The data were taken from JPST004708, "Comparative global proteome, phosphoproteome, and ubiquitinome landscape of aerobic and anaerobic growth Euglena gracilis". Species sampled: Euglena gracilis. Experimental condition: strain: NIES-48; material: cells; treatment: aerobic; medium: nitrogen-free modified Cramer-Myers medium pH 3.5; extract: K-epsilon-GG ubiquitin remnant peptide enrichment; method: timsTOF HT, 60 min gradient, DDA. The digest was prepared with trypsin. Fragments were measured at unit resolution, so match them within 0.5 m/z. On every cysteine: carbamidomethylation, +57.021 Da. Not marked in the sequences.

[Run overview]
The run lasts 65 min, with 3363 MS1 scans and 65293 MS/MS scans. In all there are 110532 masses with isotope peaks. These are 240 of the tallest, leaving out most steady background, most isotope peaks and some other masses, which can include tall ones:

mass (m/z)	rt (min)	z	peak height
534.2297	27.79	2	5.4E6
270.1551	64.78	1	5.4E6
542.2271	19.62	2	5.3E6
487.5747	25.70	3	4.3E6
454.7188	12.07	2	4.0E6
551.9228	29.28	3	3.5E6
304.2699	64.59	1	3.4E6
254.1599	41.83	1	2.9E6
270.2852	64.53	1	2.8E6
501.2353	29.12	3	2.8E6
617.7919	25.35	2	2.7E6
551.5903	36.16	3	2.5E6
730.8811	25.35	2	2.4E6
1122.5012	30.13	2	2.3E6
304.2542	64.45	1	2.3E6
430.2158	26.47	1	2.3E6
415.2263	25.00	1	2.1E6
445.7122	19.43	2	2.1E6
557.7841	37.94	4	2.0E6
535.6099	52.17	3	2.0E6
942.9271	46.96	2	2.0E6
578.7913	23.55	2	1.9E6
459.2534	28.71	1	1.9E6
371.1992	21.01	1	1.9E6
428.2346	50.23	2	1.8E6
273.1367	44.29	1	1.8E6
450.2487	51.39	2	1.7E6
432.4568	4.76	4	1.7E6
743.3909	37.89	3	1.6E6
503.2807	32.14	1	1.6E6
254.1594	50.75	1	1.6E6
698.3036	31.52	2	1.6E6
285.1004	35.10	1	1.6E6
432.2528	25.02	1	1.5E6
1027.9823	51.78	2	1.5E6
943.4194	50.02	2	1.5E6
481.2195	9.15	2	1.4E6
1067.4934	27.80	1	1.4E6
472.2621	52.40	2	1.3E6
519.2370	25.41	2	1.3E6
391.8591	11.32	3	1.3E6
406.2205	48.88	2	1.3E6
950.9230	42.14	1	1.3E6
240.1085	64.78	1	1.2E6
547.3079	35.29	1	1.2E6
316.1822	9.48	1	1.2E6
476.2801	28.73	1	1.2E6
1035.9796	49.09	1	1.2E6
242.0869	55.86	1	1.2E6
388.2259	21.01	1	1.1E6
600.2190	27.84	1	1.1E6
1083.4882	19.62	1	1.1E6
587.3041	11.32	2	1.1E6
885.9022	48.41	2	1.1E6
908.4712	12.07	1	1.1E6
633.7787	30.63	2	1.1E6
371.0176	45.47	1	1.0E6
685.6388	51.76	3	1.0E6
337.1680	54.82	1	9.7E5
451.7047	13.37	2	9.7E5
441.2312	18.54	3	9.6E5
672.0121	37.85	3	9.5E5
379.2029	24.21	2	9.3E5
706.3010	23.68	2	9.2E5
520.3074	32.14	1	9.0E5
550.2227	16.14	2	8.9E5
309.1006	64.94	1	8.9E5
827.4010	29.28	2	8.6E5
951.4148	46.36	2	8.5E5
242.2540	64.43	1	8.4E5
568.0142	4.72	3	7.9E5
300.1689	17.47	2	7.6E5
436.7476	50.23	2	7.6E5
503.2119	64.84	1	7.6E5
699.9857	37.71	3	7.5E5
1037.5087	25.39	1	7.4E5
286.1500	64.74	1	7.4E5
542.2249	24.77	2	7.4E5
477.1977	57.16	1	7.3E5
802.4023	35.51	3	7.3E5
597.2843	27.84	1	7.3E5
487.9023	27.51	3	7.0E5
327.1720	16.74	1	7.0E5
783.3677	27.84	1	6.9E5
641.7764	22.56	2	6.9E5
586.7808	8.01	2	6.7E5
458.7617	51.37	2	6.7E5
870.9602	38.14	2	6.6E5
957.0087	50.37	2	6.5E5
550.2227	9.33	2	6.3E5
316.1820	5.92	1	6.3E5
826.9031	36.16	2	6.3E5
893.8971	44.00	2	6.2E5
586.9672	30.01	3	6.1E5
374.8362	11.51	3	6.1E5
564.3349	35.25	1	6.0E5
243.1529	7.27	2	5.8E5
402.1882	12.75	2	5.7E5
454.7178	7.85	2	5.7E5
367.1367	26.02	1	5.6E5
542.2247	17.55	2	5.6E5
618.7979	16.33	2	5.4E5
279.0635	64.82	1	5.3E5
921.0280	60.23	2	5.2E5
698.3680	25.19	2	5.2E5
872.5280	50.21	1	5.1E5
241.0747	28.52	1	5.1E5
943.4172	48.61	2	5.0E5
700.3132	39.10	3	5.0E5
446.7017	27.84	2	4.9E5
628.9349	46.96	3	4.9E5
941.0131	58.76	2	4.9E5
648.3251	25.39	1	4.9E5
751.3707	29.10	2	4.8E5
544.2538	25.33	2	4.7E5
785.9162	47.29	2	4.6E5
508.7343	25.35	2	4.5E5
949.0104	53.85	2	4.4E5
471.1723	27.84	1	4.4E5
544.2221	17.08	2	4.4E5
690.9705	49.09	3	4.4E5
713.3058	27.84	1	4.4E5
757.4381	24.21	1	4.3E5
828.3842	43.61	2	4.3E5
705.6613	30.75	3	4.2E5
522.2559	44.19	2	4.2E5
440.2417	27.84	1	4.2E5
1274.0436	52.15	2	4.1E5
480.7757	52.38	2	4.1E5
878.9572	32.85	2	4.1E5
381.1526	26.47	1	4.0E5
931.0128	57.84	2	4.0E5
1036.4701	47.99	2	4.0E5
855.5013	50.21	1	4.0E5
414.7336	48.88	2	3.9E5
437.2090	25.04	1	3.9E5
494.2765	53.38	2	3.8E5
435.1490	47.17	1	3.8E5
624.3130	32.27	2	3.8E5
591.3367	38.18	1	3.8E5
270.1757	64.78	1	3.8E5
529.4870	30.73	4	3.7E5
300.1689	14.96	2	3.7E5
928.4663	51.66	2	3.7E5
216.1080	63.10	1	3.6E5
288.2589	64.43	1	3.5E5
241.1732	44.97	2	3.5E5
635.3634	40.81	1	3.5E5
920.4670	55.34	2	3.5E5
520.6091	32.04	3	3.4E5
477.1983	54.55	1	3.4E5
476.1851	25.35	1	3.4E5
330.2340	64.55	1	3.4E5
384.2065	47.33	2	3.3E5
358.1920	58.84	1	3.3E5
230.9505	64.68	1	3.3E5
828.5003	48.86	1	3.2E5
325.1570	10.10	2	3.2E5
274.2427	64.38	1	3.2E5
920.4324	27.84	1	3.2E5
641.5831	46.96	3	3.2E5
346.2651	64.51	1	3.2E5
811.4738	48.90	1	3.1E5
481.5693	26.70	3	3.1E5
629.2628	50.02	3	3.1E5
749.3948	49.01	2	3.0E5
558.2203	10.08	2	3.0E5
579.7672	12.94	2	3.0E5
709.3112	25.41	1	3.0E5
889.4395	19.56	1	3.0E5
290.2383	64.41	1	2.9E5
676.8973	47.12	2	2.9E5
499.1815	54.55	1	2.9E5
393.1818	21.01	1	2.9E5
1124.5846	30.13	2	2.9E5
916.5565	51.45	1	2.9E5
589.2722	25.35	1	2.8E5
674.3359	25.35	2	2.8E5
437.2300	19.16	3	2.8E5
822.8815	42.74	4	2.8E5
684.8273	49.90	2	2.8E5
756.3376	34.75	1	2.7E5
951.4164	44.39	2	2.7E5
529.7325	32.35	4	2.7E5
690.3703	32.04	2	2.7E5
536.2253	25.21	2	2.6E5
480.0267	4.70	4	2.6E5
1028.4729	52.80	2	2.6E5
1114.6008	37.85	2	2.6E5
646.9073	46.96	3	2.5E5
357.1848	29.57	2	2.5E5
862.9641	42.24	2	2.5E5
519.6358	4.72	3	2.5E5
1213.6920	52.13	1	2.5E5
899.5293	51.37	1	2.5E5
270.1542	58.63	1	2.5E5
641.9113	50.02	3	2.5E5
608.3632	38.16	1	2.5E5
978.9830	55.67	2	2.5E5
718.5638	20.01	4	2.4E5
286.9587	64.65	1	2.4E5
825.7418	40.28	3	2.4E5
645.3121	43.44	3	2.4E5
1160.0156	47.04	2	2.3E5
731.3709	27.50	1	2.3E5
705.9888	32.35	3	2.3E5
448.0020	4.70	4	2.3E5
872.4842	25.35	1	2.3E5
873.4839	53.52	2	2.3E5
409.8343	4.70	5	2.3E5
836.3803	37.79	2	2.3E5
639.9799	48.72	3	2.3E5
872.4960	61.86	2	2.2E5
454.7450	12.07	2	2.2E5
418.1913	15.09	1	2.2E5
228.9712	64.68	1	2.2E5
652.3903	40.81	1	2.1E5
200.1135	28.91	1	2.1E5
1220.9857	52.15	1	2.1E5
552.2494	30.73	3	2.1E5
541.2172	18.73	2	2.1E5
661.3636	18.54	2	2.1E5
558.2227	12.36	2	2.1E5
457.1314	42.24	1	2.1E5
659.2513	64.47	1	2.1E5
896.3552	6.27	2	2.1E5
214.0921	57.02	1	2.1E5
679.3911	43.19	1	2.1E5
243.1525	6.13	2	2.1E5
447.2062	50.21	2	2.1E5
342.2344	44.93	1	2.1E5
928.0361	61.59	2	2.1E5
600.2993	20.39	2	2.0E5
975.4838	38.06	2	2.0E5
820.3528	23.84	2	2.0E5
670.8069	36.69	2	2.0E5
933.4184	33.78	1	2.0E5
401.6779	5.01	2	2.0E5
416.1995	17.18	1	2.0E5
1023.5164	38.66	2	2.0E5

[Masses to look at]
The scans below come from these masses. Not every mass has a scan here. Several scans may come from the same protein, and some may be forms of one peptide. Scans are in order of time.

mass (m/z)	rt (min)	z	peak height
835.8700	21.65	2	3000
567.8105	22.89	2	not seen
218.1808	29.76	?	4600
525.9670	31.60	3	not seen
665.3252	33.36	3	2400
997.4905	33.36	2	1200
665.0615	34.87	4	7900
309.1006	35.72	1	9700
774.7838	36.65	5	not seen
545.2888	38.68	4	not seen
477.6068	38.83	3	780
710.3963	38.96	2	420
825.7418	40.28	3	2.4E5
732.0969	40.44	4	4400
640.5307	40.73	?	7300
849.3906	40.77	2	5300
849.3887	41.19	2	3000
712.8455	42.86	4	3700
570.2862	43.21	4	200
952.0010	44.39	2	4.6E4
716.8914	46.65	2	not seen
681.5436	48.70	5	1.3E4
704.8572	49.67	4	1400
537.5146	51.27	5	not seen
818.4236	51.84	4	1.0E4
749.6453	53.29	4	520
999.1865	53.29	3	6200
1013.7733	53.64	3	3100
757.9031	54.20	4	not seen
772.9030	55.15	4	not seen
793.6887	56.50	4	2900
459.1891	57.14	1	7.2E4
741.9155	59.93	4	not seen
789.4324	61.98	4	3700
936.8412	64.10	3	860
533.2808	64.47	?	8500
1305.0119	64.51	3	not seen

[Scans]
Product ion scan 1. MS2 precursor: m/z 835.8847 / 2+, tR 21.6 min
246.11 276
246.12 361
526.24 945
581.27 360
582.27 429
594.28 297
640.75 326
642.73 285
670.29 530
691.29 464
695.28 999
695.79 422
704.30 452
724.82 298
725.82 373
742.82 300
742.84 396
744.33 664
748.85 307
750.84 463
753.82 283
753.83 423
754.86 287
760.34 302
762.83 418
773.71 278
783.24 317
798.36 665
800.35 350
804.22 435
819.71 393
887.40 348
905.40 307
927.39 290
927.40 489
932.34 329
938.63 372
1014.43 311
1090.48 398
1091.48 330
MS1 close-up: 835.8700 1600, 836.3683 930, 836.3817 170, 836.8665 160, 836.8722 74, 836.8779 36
Candidates, best first: {"ADPK(+114.04)GSQEYFSTVQ": 0.99}
From: thioredoxin-dependent peroxiredoxin (prx1, W8VZ53, Euglena gracilis)
Explained peaks: 246.12 -> y2, 526.24 -> b4, 581.27 -> y5, 670.29 -> b6, 742.84 -> y12^2, 744.33 -> y6, 753.82 -> b13-H2O^2, 798.36 -> b7, 800.35 -> y13^2, 927.40 -> b8, 1090.48 -> b9, 1091.48 -> b9 isotope

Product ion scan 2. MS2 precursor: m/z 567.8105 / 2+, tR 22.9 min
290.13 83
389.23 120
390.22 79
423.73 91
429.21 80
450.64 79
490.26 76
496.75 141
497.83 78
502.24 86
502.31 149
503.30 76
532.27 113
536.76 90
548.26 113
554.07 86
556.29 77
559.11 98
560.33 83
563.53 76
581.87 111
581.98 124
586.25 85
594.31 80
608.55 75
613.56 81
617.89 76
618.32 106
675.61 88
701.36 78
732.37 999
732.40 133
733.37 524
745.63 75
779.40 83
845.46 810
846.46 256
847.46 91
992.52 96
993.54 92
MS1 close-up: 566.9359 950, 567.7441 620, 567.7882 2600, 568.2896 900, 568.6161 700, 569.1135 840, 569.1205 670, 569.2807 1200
Candidates, best first: {"AAFLDDIK(+114.04)K": 0.90, "AAFLDDIKK(+114.04)": 0.05}
From: 6-phosphogluconate dehydrogenase, decarboxylating (gnd, B2NIV9, Euglena gracilis)
Explained peaks for the leading candidate: 290.13 -> b3, 389.23 -> y2, 423.73 -> y6^2, 490.26 -> a5, 496.75 -> y7^2, 502.31 -> y3, 532.27 -> y8^2, 559.11 -> p-H2O^2, 732.37 -> y5, 845.46 -> y6, 846.46 -> y6 isotope, 992.52 -> y7

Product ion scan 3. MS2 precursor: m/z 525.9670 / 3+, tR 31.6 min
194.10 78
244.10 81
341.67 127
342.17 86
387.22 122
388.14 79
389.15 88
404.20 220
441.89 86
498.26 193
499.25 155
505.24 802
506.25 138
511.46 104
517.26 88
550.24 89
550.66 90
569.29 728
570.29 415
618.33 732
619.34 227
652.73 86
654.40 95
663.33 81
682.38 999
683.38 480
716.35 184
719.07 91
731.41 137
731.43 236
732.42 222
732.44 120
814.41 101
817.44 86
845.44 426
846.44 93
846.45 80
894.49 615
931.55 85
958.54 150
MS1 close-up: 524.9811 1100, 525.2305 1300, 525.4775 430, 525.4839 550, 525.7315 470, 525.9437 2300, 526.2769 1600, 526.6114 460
Candidates, best first: {"RVNQAIYLITTGAR": 0.99}
From: 40S small subunit ribosomal protein uS7 (A0A7L5NXW3, Euglena gracilis)
Explained peaks: 341.67 -> b6^2, 342.17 -> a3, 387.22 -> y4-NH3, 404.20 -> y4, 498.26 -> b4, 505.24 -> y5, 506.25 -> y5 isotope, 569.29 -> b5, 618.33 -> y6, 619.34 -> y6 isotope, 654.40 -> a6, 682.38 -> b6, 683.38 -> b6 isotope, 731.43 -> y7, 845.44 -> b7, 846.44 -> b7 isotope, 894.49 -> y8, 958.54 -> b8

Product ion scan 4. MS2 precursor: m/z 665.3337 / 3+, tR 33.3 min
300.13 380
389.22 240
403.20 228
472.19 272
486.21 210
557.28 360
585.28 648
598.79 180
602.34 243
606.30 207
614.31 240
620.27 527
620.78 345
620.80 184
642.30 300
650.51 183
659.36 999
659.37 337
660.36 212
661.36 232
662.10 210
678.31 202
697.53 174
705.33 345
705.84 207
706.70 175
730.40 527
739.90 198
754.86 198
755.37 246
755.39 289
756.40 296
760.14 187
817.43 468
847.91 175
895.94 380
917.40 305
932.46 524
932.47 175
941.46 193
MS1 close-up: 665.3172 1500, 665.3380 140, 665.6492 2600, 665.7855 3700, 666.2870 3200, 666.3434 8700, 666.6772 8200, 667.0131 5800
Candidates, best first: {"LGEWVGLGSYDSAGNVK(+114.04)K": 0.99}
From: 40S ribosomal protein S12 (A0A7L5NVP5, Euglena gracilis)
Explained peaks: 300.13 -> b3, 389.22 -> y2, 486.21 -> b4, 585.28 -> b5, 602.34 -> y4, 614.31 -> a6, 620.27 -> y11^2, 642.30 -> b6, 659.36 -> y5, 705.33 -> y13^2, 730.40 -> y6, 754.86 -> y14^2, 755.39 -> b7, 817.43 -> y7, 847.91 -> y15^2, 932.46 -> y8

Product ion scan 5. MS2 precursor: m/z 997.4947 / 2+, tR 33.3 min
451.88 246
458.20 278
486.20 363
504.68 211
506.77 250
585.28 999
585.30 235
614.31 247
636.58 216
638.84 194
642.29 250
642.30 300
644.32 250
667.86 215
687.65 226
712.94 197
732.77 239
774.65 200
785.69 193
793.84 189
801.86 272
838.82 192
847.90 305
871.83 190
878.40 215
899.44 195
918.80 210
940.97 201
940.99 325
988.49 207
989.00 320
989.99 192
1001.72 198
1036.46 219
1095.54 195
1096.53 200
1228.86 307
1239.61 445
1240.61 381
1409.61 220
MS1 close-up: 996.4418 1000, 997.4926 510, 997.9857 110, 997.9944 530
Candidates, best first: {"LGEWVGLGSYDSAGNVK(+114.04)K": 0.45, "LGEWVGLGSYDSAGNVKK(+114.04)": 0.45}
From: 40S ribosomal protein S12 (A0A7L5NVP5, Euglena gracilis)
Explained peaks for the leading candidate: 458.20 -> a4, 486.20 -> b4, 585.28 -> b5, 614.31 -> a6, 642.30 -> b6, 667.86 -> y12-H2O^2, 847.90 -> y15^2, 899.44 -> b9, 940.99 -> y17^2, 988.49 -> p-H2O^2, 1095.54 -> y9, 1239.61 -> y11, 1240.61 -> y11 isotope, 1409.61 -> y13

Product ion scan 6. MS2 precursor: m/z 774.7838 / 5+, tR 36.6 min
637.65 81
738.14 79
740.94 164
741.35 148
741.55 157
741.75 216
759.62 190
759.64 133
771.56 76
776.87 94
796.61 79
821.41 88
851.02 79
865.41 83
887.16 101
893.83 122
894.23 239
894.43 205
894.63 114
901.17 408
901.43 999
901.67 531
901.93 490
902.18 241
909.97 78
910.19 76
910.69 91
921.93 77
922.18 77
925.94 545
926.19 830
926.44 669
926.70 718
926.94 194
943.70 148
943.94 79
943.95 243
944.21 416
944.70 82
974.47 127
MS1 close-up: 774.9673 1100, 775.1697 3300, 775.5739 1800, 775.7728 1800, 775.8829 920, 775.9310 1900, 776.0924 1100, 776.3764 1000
Candidates, best first: none found

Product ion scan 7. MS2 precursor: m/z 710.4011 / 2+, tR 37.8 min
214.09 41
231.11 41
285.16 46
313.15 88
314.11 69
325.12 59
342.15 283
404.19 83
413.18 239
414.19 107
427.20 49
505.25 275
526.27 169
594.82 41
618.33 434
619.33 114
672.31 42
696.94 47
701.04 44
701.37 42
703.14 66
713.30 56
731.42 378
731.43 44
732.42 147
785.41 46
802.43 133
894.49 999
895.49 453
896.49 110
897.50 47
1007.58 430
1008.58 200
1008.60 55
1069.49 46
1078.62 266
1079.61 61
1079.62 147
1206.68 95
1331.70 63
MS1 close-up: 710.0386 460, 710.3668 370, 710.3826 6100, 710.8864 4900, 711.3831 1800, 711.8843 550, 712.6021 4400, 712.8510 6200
Compared with scan 3, the neutral mass is about 156.09 Da lighter. The peaks in common include scan 3's y4, y5, y6, y7 and y8. Moved by the same mass: that scan's b4 to 342.15 (b3 here), b5 to 413.18 (b4 here), b6 to 526.27 (b5 here), b8 to 802.43 (b7 here).
Candidates, best first: {"VNQAIYLITTGAR": 0.99}
From: 40S small subunit ribosomal protein uS7 (A0A7L5NXW3, Euglena gracilis)
Explained peaks: 214.09 -> b2, 285.16 -> y3-H2O, 325.12 -> b3-NH3, 342.15 -> b3, 404.19 -> y4, 413.18 -> b4, 505.25 -> y5, 526.27 -> b5, 594.82 -> y11-H2O^2, 618.33 -> y6, 619.33 -> y6 isotope, 672.31 -> b6-NH3, 701.37 -> p-H2O^2, 713.30 -> y7-H2O, 731.42 -> y7, 785.41 -> b7-NH3, 802.43 -> b7, 894.49 -> y8, 895.49 -> y8 isotope, 1007.58 -> y9, 1008.58 -> y9 isotope, 1078.62 -> y10, 1079.61 -> y10 isotope, 1206.68 -> y11

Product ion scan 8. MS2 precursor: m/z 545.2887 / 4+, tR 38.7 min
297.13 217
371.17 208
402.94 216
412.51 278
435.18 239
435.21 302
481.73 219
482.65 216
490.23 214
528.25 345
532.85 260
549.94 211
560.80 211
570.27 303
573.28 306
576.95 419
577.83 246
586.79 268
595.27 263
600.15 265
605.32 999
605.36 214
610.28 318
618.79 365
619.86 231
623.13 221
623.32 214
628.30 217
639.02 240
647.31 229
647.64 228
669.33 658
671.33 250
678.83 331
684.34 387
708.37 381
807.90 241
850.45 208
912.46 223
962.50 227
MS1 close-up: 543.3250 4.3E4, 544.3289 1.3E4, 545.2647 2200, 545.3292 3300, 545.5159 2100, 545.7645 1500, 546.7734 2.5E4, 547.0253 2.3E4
Candidates, best first: {"YLSSIFTLQVNDKPHLM(+15.99)R": 0.99}
From: 60S large subunit ribosomal protein eL6 (A0A7L5NZW5, Euglena gracilis)
Explained peaks: 435.21 -> y3, 490.23 -> y12^3, 576.95 -> b10^2 or y14^3, 669.33 -> y5, 684.34 -> y11^2, 807.90 -> y13^2, 912.46 -> y7

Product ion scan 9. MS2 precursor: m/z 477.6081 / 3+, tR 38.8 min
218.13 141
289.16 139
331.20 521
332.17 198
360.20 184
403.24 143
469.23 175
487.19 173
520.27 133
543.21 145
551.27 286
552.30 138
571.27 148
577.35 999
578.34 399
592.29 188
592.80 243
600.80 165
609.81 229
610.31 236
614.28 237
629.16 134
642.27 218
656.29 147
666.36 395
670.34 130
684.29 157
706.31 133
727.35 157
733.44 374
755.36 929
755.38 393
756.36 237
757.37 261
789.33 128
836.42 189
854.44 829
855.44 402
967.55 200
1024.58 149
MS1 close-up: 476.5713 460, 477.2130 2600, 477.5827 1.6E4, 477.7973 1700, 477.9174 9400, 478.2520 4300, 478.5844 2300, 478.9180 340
Candidates, best first: {"VIGHGSFGVVFLAK": 0.99}
From: Protein kinase A (B5THA3, Euglena gracilis)
Explained peaks: 218.13 -> y2, 289.16 -> y5^2, 331.20 -> y3, 551.27 -> b6, 552.30 -> b6 isotope, 577.35 -> y5, 578.34 -> y5 isotope, 600.80 -> y12-H2O^2, 610.31 -> y12^2, 666.36 -> y13^2, 733.44 -> y7, 755.36 -> b8, 836.42 -> b9-H2O, 854.44 -> b9, 855.44 -> b9 isotope, 967.55 -> y9, 1024.58 -> y10

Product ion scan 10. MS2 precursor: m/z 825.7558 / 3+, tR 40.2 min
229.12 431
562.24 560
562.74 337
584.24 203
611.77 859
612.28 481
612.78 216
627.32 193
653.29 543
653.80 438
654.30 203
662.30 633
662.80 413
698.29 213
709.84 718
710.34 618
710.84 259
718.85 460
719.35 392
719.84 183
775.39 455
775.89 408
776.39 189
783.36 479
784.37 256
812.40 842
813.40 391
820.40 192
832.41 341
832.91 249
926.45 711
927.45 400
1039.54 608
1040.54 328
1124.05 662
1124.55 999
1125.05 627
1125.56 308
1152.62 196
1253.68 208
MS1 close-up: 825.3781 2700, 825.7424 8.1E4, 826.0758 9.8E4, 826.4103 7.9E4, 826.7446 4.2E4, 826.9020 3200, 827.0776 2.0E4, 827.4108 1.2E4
Candidates, best first: {"M(+15.99)GPDRPIPDQVTIINPK(+114.04)DEPL": 0.90}
From: 40S ribosomal protein S3 (A0A7L5NVN2, Euglena gracilis)
Explained peaks: 229.12 -> y2, 562.24 -> b10^2, 611.77 -> b11^2, 627.32 -> y10^2, 653.29 -> b6-NH3 or b12-H2O^2, 662.30 -> b12^2, 698.29 -> y5-NH3, 718.85 -> b13^2, 775.39 -> b14^2, 783.36 -> b7, 784.37 -> b7 isotope, 812.40 -> y6, 813.40 -> y6 isotope, 832.41 -> b15^2, 926.45 -> y7, 927.45 -> y7 isotope, 1039.54 -> y8, 1040.54 -> y8 isotope, 1124.55 -> b19^2, 1152.62 -> y9, 1253.68 -> y10

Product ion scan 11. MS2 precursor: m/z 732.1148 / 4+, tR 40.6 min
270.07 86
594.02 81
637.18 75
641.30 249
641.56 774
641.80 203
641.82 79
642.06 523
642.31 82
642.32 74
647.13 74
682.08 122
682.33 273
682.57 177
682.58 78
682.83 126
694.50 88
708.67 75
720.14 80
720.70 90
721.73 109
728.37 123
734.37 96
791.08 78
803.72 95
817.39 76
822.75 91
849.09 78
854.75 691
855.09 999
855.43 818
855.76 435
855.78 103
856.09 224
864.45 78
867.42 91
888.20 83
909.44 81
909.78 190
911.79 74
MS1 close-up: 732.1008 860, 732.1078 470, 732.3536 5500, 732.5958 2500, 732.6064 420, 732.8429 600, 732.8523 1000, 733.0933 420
Candidates, best first: unassigned

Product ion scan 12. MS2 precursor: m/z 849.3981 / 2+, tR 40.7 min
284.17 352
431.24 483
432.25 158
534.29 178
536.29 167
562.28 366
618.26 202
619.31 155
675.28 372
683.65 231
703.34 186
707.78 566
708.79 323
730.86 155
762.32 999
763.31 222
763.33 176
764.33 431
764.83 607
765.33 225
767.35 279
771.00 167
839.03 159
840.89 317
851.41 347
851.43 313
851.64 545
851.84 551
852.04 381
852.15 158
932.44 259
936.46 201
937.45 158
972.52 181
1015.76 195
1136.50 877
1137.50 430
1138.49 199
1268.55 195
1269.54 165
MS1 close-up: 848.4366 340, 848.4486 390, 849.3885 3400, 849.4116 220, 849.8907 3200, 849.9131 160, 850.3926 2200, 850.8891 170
Candidates, best first: {"GILFMGM(+15.99)GISGGEEGAR": 0.99}
From: 6-phosphogluconate dehydrogenase, decarboxylating (gnd, B2NIV9, Euglena gracilis)
Explained peaks: 284.17 -> b3, 431.24 -> b4, 432.25 -> y4, 534.29 -> a5, 562.28 -> b5, 618.26 -> y6, 619.31 -> b6, 675.28 -> y7, 707.78 -> y14^2, 762.32 -> y8, 763.31 -> y8 isotope, 764.83 -> y15^2, 932.44 -> y10, 936.46 -> b9, 1136.50 -> y12

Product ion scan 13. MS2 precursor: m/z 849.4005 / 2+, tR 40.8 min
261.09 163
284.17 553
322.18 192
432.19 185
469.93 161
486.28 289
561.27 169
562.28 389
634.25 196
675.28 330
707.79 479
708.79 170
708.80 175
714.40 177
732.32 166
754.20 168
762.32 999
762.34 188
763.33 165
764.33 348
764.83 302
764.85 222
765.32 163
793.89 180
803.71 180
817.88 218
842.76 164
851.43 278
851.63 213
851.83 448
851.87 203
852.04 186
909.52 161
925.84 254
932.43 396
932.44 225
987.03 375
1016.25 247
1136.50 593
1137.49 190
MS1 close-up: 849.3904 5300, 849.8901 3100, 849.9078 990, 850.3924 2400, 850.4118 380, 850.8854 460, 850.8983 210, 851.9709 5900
Same precursor as scan 12 and at about the same time. The peaks in common include scan 12's b5, y4, y7, y8, y10, y12, y14^2 and y15^2.
Candidates, best first: {"GILFMGM(+15.99)GISGGEEGAR": 0.98}
From: 6-phosphogluconate dehydrogenase, decarboxylating (gnd, B2NIV9, Euglena gracilis)
Explained peaks: 284.17 -> b3, 432.19 -> y4, 561.27 -> y5, 562.28 -> b5, 634.25 -> y13^2, 675.28 -> y7, 707.79 -> y14^2, 762.32 -> y8, 764.33 -> y15^2, 932.43 -> y10, 1136.50 -> y12

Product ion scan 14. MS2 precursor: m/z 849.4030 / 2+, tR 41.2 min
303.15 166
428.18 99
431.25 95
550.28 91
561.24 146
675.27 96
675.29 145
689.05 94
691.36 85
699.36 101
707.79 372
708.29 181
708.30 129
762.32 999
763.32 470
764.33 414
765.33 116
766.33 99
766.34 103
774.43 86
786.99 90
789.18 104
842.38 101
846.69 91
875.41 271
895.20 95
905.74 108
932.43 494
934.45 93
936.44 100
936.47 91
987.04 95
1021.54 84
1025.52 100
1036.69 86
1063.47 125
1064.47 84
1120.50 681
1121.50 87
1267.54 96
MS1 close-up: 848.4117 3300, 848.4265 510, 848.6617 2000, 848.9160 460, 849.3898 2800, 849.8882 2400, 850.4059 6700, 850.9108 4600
Same precursor as scan 13 and at about the same time. A modification may sit on another residue here, which would move the fragments between the two sites. Recurring here: scan 13's y5, y7, y8, y10 and y14^2.
Candidates, best first: {"GILFM(+15.99)GMGISGGEEGAR": 0.99}
From: 6-phosphogluconate dehydrogenase, decarboxylating (gnd, B2NIV9, Euglena gracilis)
Explained peaks: 303.15 -> y3, 431.25 -> b4, 550.28 -> a5, 561.24 -> y5, 675.29 -> y7, 707.79 -> y14^2, 762.32 -> y8, 763.32 -> y8 isotope, 766.34 -> b7, 875.41 -> y9, 932.43 -> y10, 936.44 -> b9, 1063.47 -> y11, 1064.47 -> y11 isotope, 1120.50 -> y12, 1121.50 -> y12 isotope, 1267.54 -> y13

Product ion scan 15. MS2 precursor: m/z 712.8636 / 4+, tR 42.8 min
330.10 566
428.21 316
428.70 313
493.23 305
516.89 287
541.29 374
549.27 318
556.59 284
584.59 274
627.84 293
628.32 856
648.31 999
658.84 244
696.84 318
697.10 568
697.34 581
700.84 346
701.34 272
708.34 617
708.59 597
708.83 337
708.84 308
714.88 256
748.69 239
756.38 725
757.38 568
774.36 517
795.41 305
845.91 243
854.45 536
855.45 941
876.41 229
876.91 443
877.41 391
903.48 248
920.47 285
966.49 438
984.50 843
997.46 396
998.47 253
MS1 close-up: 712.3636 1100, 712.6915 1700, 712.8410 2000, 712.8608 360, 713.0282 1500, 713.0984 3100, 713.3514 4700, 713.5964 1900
Candidates, best first: {"EAEIKNGRLAM(+15.99)NGM(+15.99)FGLEVQSHVTGK": 0.90}
From: Light-harvesting complex I LH38 proteins (P08976, Euglena gracilis)
Explained peaks: 330.10 -> b3, 516.89 -> b14^3, 541.29 -> y5, 584.59 -> b16^3, 628.32 -> y6, 700.84 -> b13^2, 708.34 -> p-H2O^4, 756.38 -> y7, 774.36 -> b14^2, 855.45 -> y8, 876.91 -> b16^2, 984.50 -> y9, 997.46 -> b18^2

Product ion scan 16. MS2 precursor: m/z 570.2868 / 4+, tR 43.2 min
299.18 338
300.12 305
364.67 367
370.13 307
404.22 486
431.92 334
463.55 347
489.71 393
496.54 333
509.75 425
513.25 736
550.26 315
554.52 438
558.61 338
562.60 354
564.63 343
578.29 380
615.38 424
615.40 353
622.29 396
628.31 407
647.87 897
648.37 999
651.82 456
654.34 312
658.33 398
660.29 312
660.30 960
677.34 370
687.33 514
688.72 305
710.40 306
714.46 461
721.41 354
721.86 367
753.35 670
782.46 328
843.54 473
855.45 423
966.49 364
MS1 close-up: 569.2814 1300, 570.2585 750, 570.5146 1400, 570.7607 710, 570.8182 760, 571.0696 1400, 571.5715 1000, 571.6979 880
Candidates, best first: {"NGRLAM(+15.99)NGM(+15.99)FGLEVQSHVTGK": 0.90}
From: Light-harvesting complex I LH38 proteins (P08976, Euglena gracilis)
Explained peaks: 404.22 -> y4, 562.60 -> b10^2, 578.29 -> y11^2, 628.31 -> y6, 647.87 -> b12^2, 651.82 -> y12^2, 753.35 -> y14^2, 855.45 -> y8

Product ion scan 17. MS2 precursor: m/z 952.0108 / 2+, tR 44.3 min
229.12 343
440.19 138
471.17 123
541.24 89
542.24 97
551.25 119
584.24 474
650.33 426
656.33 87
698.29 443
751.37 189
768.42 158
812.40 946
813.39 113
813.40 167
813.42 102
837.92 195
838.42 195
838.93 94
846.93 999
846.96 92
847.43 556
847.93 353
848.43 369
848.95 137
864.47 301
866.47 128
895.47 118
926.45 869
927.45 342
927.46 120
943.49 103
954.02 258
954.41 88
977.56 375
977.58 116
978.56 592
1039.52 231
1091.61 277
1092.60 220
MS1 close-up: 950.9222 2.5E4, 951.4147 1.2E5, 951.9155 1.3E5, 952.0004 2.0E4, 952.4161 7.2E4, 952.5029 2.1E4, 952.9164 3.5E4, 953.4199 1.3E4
Relative to scan 10, this peptide measures about 572.24 Da lighter. Recurring here: that scan's y2, y6, y7 and y8.
Candidates, best first: {"PIPDQVTIINPK(+114.04)DEPL": 0.99}
From: 40S ribosomal protein S3 (A0A7L5NVN2, Euglena gracilis)
Explained peaks: 229.12 -> y2, 551.25 -> b5, 650.33 -> b6, 698.29 -> y5-NH3, 751.37 -> b7, 812.40 -> y6, 813.39 -> y6 isotope, 837.92 -> b14^2 or y14-H2O^2, 846.93 -> y14^2, 864.47 -> b8, 926.45 -> y7, 927.45 -> y7 isotope, 977.56 -> b9, 1039.52 -> y8, 1091.61 -> b10, 1092.60 -> b10 isotope

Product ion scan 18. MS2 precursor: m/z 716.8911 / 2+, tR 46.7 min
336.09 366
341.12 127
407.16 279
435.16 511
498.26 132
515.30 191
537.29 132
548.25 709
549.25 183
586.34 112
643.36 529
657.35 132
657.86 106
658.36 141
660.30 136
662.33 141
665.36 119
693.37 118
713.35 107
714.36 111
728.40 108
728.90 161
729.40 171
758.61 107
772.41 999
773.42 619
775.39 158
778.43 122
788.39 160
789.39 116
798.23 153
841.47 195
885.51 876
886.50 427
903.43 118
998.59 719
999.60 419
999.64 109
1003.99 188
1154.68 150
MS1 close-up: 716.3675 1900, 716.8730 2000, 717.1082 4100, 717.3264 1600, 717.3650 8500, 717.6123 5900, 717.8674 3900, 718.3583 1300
Candidates, best first: {"DYGVLIEGAGVALR": 0.99}
From: thioredoxin-dependent peroxiredoxin (prx1, W8VZ53, Euglena gracilis)
Explained peaks: 336.09 -> b3, 341.12 -> y3-H2O, 407.16 -> a4, 435.16 -> b4, 498.26 -> y5-NH3, 515.30 -> y5, 548.25 -> b5, 549.25 -> b5 isotope, 586.34 -> y6, 643.36 -> y7, 772.41 -> y8, 773.42 -> y8 isotope, 885.51 -> y9, 886.50 -> y9 isotope, 998.59 -> y10, 999.60 -> y10 isotope, 1154.68 -> y12

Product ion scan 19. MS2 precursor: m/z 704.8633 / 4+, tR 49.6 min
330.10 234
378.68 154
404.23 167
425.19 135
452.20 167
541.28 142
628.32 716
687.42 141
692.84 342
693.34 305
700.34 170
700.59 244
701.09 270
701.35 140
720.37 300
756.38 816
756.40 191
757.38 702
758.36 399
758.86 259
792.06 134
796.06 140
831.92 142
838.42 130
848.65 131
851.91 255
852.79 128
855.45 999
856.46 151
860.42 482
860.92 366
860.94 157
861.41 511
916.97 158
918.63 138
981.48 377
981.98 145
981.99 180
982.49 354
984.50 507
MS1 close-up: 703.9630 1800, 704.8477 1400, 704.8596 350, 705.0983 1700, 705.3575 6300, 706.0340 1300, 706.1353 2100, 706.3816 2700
Against scan 15, the neutral mass is about 32.00 Da lighter. The peaks in common include scan 15's b3, y5, y6, y7, y8 and y9. Moved by the same mass, divided by the ion's charge: scan 15's b16^2 to 860.42, b18^2 to 981.48.
Candidates, best first: {"EAEIKNGRLAMNGMFGLEVQSHVTGK": 0.99}
From: Light-harvesting complex I LH38 proteins (P08976, Euglena gracilis)
Explained peaks: 330.10 -> b3, 378.68 -> y7^2, 404.23 -> y4, 425.19 -> b4-H2O, 541.28 -> y5, 628.32 -> y6, 692.84 -> b13^2, 700.59 -> p-H2O^4, 756.38 -> y7, 758.86 -> b14^2, 792.06 -> y22^3, 831.92 -> b15^2, 838.42 -> y8-NH3 or b23^3, 851.91 -> b16-NH3^2 or b16-H2O^2, 855.45 -> y8, 856.46 -> y8 isotope, 860.42 -> b16^2, 916.97 -> b17^2, 981.48 -> b18^2, 984.50 -> y9

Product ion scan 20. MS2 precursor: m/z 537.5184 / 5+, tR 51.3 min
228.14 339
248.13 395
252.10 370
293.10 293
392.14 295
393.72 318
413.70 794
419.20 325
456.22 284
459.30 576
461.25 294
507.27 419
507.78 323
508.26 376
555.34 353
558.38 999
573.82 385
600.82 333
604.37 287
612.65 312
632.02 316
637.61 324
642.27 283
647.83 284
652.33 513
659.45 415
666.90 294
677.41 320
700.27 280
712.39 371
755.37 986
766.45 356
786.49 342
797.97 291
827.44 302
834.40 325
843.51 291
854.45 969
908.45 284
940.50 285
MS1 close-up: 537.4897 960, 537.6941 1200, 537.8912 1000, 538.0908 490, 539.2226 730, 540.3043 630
Candidates, best first: {"VIGHGSFGVVFLAKVVETGEVVAIKK": 0.90}
From: Protein kinase A (B5THA3, Euglena gracilis)
Explained peaks: 393.72 -> y7^2, 459.30 -> y4, 558.38 -> y5, 700.27 -> y13^2, 755.37 -> b8, 786.49 -> y7, 843.51 -> y8, 854.45 -> b9, 940.50 -> b19-H2O^2

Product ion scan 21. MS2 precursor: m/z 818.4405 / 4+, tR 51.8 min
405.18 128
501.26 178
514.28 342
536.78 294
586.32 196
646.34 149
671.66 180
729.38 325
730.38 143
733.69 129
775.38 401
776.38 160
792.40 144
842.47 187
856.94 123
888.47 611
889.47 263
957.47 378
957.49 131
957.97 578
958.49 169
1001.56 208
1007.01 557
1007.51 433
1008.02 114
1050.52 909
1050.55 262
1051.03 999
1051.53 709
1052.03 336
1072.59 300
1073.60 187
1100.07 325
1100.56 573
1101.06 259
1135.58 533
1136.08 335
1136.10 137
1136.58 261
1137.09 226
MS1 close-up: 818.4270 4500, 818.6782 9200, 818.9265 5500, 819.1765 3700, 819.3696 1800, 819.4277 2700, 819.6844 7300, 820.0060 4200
Candidates, best first: {"FKEIGAELLAVSVDSQFSHLAWINTPRNK": 0.99}
From: thioredoxin-dependent peroxiredoxin (prx1, W8VZ53, Euglena gracilis)
Explained peaks: 405.18 -> b3, 501.26 -> b4-NH3 or b9^2, 514.28 -> y4, 536.78 -> b10^2, 586.32 -> b11^2, 646.34 -> b6, 671.66 -> y17^3, 729.38 -> y6, 730.38 -> y6 isotope, 733.69 -> y19^3, 775.38 -> b7, 776.38 -> b7 isotope, 792.40 -> y13^2, 842.47 -> y7, 856.94 -> y14^2, 888.47 -> b8, 889.47 -> b8 isotope, 957.97 -> y16^2, 1001.56 -> b9, 1007.01 -> y17^2, 1051.03 -> y18^2, 1072.59 -> b10, 1073.60 -> b10 isotope, 1100.56 -> y19^2, 1135.58 -> y20^2

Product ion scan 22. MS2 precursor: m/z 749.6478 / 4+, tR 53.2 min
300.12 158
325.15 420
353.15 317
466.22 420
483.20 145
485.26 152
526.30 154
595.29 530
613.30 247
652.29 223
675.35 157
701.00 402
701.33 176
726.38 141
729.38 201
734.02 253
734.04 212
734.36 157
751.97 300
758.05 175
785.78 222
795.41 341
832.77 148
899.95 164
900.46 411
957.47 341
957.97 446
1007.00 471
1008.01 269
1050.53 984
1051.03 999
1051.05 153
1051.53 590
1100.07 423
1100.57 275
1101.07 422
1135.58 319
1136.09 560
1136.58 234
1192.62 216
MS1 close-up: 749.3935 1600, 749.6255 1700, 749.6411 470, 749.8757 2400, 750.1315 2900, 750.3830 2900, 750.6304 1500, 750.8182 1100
Relative to scan 21, this peptide measures about 275.17 Da lighter. The peaks in common include that scan's y6, y16^2, y17^2, y18^2, y19^2, y19^3 and y20^2. Moved by the same mass: scan 21's b8 to 613.30 (b6 here), b9 to 726.38 (b7 here).
Candidates, best first: {"EIGAELLAVSVDSQFSHLAWINTPRNK": 0.90}
From: thioredoxin-dependent peroxiredoxin (prx1, W8VZ53, Euglena gracilis)
Explained peaks: 300.12 -> b3, 353.15 -> b4-H2O, 595.29 -> b6-H2O, 613.30 -> b6, 675.35 -> y11^2, 701.00 -> y18^3, 726.38 -> b7, 729.38 -> y6, 734.02 -> y19^3, 795.41 -> y21^3, 900.46 -> y15^2, 957.97 -> y16^2, 1007.00 -> y17^2, 1051.03 -> y18^2, 1100.07 -> y19^2, 1135.58 -> y20^2, 1192.62 -> y21^2

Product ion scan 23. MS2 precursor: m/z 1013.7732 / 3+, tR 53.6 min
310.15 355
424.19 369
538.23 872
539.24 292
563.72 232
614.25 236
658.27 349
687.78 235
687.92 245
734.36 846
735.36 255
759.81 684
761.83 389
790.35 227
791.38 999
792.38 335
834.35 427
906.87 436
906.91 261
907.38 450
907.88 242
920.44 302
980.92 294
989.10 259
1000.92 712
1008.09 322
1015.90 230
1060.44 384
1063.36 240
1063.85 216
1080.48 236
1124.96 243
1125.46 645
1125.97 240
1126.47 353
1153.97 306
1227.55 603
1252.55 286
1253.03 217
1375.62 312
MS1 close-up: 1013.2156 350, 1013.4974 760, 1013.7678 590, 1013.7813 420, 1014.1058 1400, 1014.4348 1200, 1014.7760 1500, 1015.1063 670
Candidates, best first: {"EAGHAVCGGSISGMFGFFFCEGPVNNYK": 0.99}
From: glutamate-1-semialdehyde 2,1-aminomutase (A0A1L3A3C6, Euglena gracilis)
Explained peaks: 310.15 -> y2, 424.19 -> y3, 538.23 -> y4, 539.24 -> y4 isotope, 563.72 -> b12^2, 614.25 -> y10^2, 658.27 -> b14^2, 687.92 -> y11^2, 734.36 -> y6, 735.36 -> y6 isotope, 759.81 -> b16^2, 790.35 -> y13^2, 791.38 -> y7, 792.38 -> y7 isotope, 907.38 -> b18^2, 920.44 -> y8, 980.92 -> b19^2, 1000.92 -> y17^2, 1008.09 -> p-H2O^3, 1060.44 -> b20^2, 1063.36 -> y9-NH3, 1080.48 -> y9, 1125.46 -> b21^2, 1153.97 -> b22^2, 1227.55 -> y10

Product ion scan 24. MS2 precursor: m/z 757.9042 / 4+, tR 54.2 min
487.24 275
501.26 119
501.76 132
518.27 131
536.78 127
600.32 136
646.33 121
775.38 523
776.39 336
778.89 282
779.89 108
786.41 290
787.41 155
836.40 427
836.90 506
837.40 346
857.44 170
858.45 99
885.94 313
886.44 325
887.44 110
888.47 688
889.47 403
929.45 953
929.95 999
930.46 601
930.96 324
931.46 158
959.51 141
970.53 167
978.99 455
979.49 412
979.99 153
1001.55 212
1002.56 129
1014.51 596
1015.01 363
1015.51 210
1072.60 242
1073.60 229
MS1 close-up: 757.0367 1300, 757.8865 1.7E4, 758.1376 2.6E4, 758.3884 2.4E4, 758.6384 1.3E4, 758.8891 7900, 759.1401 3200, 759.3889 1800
Against scan 21, this peptide measures about 242.15 Da lighter. Recurring here: scan 21's b6, b7, b8, b9, b10 and b10^2. Moved by the same mass, divided by the ion's charge: that scan's y6 to 487.24 (y4 here), y7 to 600.32 (y5 here), y16^2 to 836.90 (y14^2 here), y17^2 to 885.94 (y15^2 here), y18^2 to 929.95 (y16^2 here).
Candidates, best first: {"FKEIGAELLAVSVDSQFSHLAWINTPR": 0.99}
From: thioredoxin-dependent peroxiredoxin (prx1, W8VZ53, Euglena gracilis)
Explained peaks: 487.24 -> y4, 501.76 -> b9^2, 518.27 -> b4, 536.78 -> b10^2, 600.32 -> y5, 646.33 -> b6, 775.38 -> b7, 776.39 -> b7 isotope, 778.89 -> y13^2, 786.41 -> y6, 787.41 -> y6 isotope, 836.90 -> y14^2, 857.44 -> y7, 858.45 -> y7 isotope, 885.94 -> y15^2, 888.47 -> b8, 889.47 -> b8 isotope, 929.95 -> y16^2, 970.53 -> y8, 978.99 -> y17^2, 1001.55 -> b9, 1002.56 -> b9 isotope, 1014.51 -> y18^2, 1072.60 -> b10

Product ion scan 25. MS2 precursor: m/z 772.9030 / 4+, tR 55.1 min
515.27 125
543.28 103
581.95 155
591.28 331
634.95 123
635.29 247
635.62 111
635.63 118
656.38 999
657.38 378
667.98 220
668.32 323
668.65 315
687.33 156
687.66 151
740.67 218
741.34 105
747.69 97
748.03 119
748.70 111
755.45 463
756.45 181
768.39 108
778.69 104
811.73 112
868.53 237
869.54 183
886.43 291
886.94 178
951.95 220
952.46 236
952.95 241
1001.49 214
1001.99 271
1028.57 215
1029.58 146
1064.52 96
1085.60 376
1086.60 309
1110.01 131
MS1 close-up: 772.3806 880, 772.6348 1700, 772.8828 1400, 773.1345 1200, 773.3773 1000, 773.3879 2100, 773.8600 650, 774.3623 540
Candidates, best first: {"M(+15.99)RVAEVFHGRLAM(+15.99)LCTVGCIVPELLGK": 0.90}
From: Light-harvesting complex I LH38 proteins (P08976, Euglena gracilis)
Explained peaks: 656.38 -> y6, 657.38 -> y6 isotope, 668.65 -> b17^3, 747.69 -> y20^3, 755.45 -> y7, 756.45 -> y7 isotope, 768.39 -> p-H2O^4, 868.53 -> y8, 952.95 -> b16^2, 1028.57 -> y9, 1029.58 -> y9 isotope, 1085.60 -> y10, 1086.60 -> y10 isotope

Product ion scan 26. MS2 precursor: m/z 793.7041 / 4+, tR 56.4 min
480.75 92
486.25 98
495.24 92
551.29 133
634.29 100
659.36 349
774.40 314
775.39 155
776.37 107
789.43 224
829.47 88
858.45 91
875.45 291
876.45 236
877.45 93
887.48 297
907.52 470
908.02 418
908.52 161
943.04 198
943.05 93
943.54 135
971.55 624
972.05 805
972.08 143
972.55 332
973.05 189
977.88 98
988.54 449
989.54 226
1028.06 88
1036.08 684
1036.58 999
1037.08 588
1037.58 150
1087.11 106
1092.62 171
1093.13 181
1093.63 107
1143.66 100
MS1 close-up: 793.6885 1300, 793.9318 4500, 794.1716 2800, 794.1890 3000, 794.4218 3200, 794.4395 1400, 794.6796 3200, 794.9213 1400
Candidates, best first: {"QIAKDYGVLIEGAGVALRGLFIIDGEGKLR": 0.90}
From: thioredoxin-dependent peroxiredoxin (prx1, W8VZ53, Euglena gracilis)
Explained peaks: 495.24 -> b9^2, 551.29 -> b10^2, 659.36 -> y6, 774.40 -> y7, 775.39 -> y7 isotope, 789.43 -> p-H2O^4, 829.47 -> y15^2, 858.45 -> b8-NH3, 875.45 -> b8, 887.48 -> y8, 907.52 -> y17^2, 943.04 -> y18^2, 972.05 -> y19^2, 977.88 -> y28^3, 988.54 -> b9, 989.54 -> b9 isotope, 1036.58 -> y20^2, 1093.13 -> y21^2

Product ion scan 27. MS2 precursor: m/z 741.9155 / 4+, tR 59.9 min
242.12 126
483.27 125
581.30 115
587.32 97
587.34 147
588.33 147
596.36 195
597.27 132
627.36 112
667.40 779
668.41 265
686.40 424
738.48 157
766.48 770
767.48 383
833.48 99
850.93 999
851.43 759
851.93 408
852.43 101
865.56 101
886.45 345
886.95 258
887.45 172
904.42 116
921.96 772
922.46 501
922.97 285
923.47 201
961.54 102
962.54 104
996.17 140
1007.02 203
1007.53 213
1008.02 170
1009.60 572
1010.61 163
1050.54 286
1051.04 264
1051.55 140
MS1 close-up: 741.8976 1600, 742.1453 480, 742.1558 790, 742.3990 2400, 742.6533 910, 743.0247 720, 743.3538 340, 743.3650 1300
Candidates, best first: {"RVVQLAVVSGIAAPAISAALAYFDSYRR": 0.90}
From: 6-phosphogluconate dehydrogenase, decarboxylating (gnd, B2NIV9, Euglena gracilis)
Explained peaks: 242.12 -> b4^2, 483.27 -> b4, 581.30 -> y4, 596.36 -> b5, 667.40 -> b6, 668.41 -> b6 isotope, 738.48 -> a7, 766.48 -> b7, 767.48 -> b7 isotope, 850.93 -> y15^2, 865.56 -> b8, 886.45 -> y16^2, 921.96 -> y17^2, 1007.53 -> y19^2, 1009.60 -> b10, 1010.61 -> b10 isotope, 1050.54 -> y20^2

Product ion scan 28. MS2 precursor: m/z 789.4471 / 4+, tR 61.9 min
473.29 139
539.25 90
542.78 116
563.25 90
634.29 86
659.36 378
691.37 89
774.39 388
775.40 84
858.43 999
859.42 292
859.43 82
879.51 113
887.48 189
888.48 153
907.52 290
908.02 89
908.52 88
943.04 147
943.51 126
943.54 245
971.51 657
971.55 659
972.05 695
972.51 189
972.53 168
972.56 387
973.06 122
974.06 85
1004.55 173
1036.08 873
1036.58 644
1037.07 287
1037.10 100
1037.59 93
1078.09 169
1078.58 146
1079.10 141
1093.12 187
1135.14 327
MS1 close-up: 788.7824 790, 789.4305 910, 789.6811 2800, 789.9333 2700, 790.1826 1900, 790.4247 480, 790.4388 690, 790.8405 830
Against scan 26, this peptide measures about 17.03 Da lighter. Recurring here: that scan's y6, y7, y8, y17^2, y18^2, y19^2 and y21^2. Moved by the same mass, divided by the ion's charge: scan 26's b8 to 858.43, b10^2 to 542.78.
Candidates, best first: {"(-17.03)-QIAKDYGVLIEGAGVALRGLFIIDGEGKLR": 0.90}
From: thioredoxin-dependent peroxiredoxin (prx1, W8VZ53, Euglena gracilis)
Explained peaks: 473.29 -> y4, 539.25 -> b5, 542.78 -> b10^2, 659.36 -> y6, 774.39 -> y7, 775.40 -> y7 isotope, 858.43 -> b8, 859.42 -> b8 isotope, 879.51 -> y16^2, 887.48 -> y8, 907.52 -> y17^2, 943.04 -> y18^2, 972.05 -> y19^2, 1004.55 -> b20^2, 1036.08 -> y20^2, 1078.09 -> b21^2, 1093.12 -> y21^2

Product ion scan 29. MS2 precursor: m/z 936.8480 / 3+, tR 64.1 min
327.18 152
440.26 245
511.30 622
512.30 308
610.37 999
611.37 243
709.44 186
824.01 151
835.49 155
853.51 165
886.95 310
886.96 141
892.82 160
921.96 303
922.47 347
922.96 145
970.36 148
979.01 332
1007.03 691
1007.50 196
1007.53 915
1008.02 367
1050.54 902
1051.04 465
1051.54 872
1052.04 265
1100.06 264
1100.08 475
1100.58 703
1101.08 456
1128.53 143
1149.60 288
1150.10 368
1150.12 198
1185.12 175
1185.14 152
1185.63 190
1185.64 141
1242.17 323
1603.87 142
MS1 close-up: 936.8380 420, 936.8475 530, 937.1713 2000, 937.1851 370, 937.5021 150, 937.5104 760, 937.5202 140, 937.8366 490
Against scan 27, the neutral mass is about 156.11 Da lighter. The peaks in common include scan 27's y16^2, y19^2 and y20^2. Moved by the same mass: that scan's b4 to 327.18 (b3 here), b5 to 440.26 (b4 here), b6 to 511.30 (b5 here), b7 to 610.37 (b6 here), b8 to 709.44 (b7 here).
Candidates, best first: {"VVQLAVVSGIAAPAISAALAYFDSYRR": 0.90}
From: 6-phosphogluconate dehydrogenase, decarboxylating (gnd, B2NIV9, Euglena gracilis)
Explained peaks: 327.18 -> b3, 440.26 -> b4, 511.30 -> b5, 610.37 -> b6, 611.37 -> b6 isotope, 709.44 -> b7, 835.49 -> b9-H2O, 853.51 -> b9, 886.95 -> y16^2, 922.47 -> y17^2, 979.01 -> y18^2, 1007.53 -> y19^2, 1050.54 -> y20^2, 1100.58 -> y21^2, 1150.10 -> y22^2, 1185.63 -> y23^2, 1242.17 -> y24^2, 1603.87 -> y14

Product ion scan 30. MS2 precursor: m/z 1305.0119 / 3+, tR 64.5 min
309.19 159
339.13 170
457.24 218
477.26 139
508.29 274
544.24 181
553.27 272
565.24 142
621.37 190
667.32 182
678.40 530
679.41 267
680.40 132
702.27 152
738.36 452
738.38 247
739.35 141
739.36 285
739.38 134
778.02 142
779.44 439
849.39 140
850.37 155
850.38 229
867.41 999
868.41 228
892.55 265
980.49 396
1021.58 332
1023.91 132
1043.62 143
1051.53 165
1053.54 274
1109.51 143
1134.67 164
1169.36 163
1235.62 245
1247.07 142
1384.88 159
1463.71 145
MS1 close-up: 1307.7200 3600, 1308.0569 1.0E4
Candidates, best first: {"(-17.03)-QLGGLTNAELATTFTSWNETELASFLIEITGIIFTK": 0.90}
From: 6-phosphogluconate dehydrogenase, decarboxylating (gnd, B2NIV9, Euglena gracilis)
Explained peaks: 339.13 -> b4, 508.29 -> y4, 553.27 -> b6, 621.37 -> y5, 667.32 -> b7, 678.40 -> y6, 679.41 -> y6 isotope, 738.36 -> b8, 779.44 -> y7, 849.39 -> b9-H2O, 850.38 -> b9-NH3, 867.41 -> b9, 868.41 -> b9 isotope, 892.55 -> y8, 980.49 -> b10, 1021.58 -> y9, 1051.53 -> b11, 1134.67 -> y10, 1235.62 -> b13-H2O

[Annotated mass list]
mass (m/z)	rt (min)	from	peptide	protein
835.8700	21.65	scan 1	ADPK(+114.04)GSQEYFSTVQ	prx1
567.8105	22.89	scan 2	AAFLDDIK(+114.04)K (site uncertain)	gnd
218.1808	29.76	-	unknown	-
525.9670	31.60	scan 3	RVNQAIYLITTGAR	40S small subunit ribosomal protein uS7 (A0A7L5NXW3)
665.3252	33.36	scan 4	LGEWVGLGSYDSAGNVK(+114.04)K	40S ribosomal protein S12 (A0A7L5NVP5)
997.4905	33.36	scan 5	LGEWVGLGSYDSAGNVK(+114.04)K (site uncertain)	40S ribosomal protein S12 (A0A7L5NVP5)
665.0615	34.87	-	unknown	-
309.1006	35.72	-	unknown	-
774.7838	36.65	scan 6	unknown	-
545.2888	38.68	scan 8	YLSSIFTLQVNDKPHLM(+15.99)R	60S large subunit ribosomal protein eL6 (A0A7L5NZW5)
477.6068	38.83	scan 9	VIGHGSFGVVFLAK	Protein kinase A (B5THA3)
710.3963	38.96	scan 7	VNQAIYLITTGAR	40S small subunit ribosomal protein uS7 (A0A7L5NXW3)
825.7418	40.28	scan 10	M(+15.99)GPDRPIPDQVTIINPK(+114.04)DEPL	40S ribosomal protein S3 (A0A7L5NVN2)
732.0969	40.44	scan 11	unknown	-
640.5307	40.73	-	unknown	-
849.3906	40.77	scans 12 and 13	GILFMGM(+15.99)GISGGEEGAR	gnd
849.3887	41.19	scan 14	GILFM(+15.99)GMGISGGEEGAR	gnd
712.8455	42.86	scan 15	EAEIKNGRLAM(+15.99)NGM(+15.99)FGLEVQSHVTGK	Light-harvesting complex I LH38 proteins (P08976)
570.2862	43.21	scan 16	NGRLAM(+15.99)NGM(+15.99)FGLEVQSHVTGK	Light-harvesting complex I LH38 proteins (P08976)
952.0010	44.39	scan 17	PIPDQVTIINPK(+114.04)DEPL	40S ribosomal protein S3 (A0A7L5NVN2)
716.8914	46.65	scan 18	DYGVLIEGAGVALR	prx1
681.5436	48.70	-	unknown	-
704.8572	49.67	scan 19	EAEIKNGRLAMNGMFGLEVQSHVTGK	Light-harvesting complex I LH38 proteins (P08976)
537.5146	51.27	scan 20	VIGHGSFGVVFLAKVVETGEVVAIKK	Protein kinase A (B5THA3)
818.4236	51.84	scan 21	FKEIGAELLAVSVDSQFSHLAWINTPRNK	prx1
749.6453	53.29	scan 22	EIGAELLAVSVDSQFSHLAWINTPRNK	prx1
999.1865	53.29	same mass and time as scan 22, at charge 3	EIGAELLAVSVDSQFSHLAWINTPRNK	prx1
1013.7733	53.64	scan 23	EAGHAVCGGSISGMFGFFFCEGPVNNYK	glutamate-1-semialdehyde 2,1-aminomutase (A0A1L3A3C6)
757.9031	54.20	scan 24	FKEIGAELLAVSVDSQFSHLAWINTPR	prx1
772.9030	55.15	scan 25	M(+15.99)RVAEVFHGRLAM(+15.99)LCTVGCIVPELLGK	Light-harvesting complex I LH38 proteins (P08976)
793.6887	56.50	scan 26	QIAKDYGVLIEGAGVALRGLFIIDGEGKLR	prx1
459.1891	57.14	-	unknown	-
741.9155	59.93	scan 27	RVVQLAVVSGIAAPAISAALAYFDSYRR	gnd
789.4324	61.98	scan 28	(-17.03)-QIAKDYGVLIEGAGVALRGLFIIDGEGKLR	prx1
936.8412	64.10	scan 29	VVQLAVVSGIAAPAISAALAYFDSYRR	gnd
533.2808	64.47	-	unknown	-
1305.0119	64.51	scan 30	(-17.03)-QLGGLTNAELATTFTSWNETELASFLIEITGIIFTK	gnd

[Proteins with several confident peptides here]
- Scans 1, 18, 21, 22, 24, 26 and 28: 6 peptides of thioredoxin-dependent peroxiredoxin (prx1, W8VZ53, Euglena gracilis). These scans cover residues 62-90, 107-136 and 182-195 of its 195 residues.
- Scans 2, 12, 13, 14, 27, 29 and 30: 5 peptides of 6-phosphogluconate dehydrogenase, decarboxylating (gnd, B2NIV9, Euglena gracilis). These scans cover residues 121-137, 207-242, 372-380 and 410-437 of its 488 residues.
- Scans 3 and 7: 2 peptides of 40S small subunit ribosomal protein uS7 (A0A7L5NXW3, Euglena gracilis). These scans cover residues 132-145 of its 190 residues.
- Scans 9 and 20: 2 peptides of Protein kinase A (B5THA3, Euglena gracilis). These scans cover residues 75-100 of its 405 residues.
- Scans 10 and 17: 2 peptides of 40S ribosomal protein S3 (A0A7L5NVN2, Euglena gracilis). These scans cover residues 200-220 of its 220 residues.
- Scans 15, 16, 19 and 25: 3 peptides of Light-harvesting complex I LH38 proteins (P08976, Euglena gracilis). These scans cover residues 225-251 and 497-522 of its 530 residues.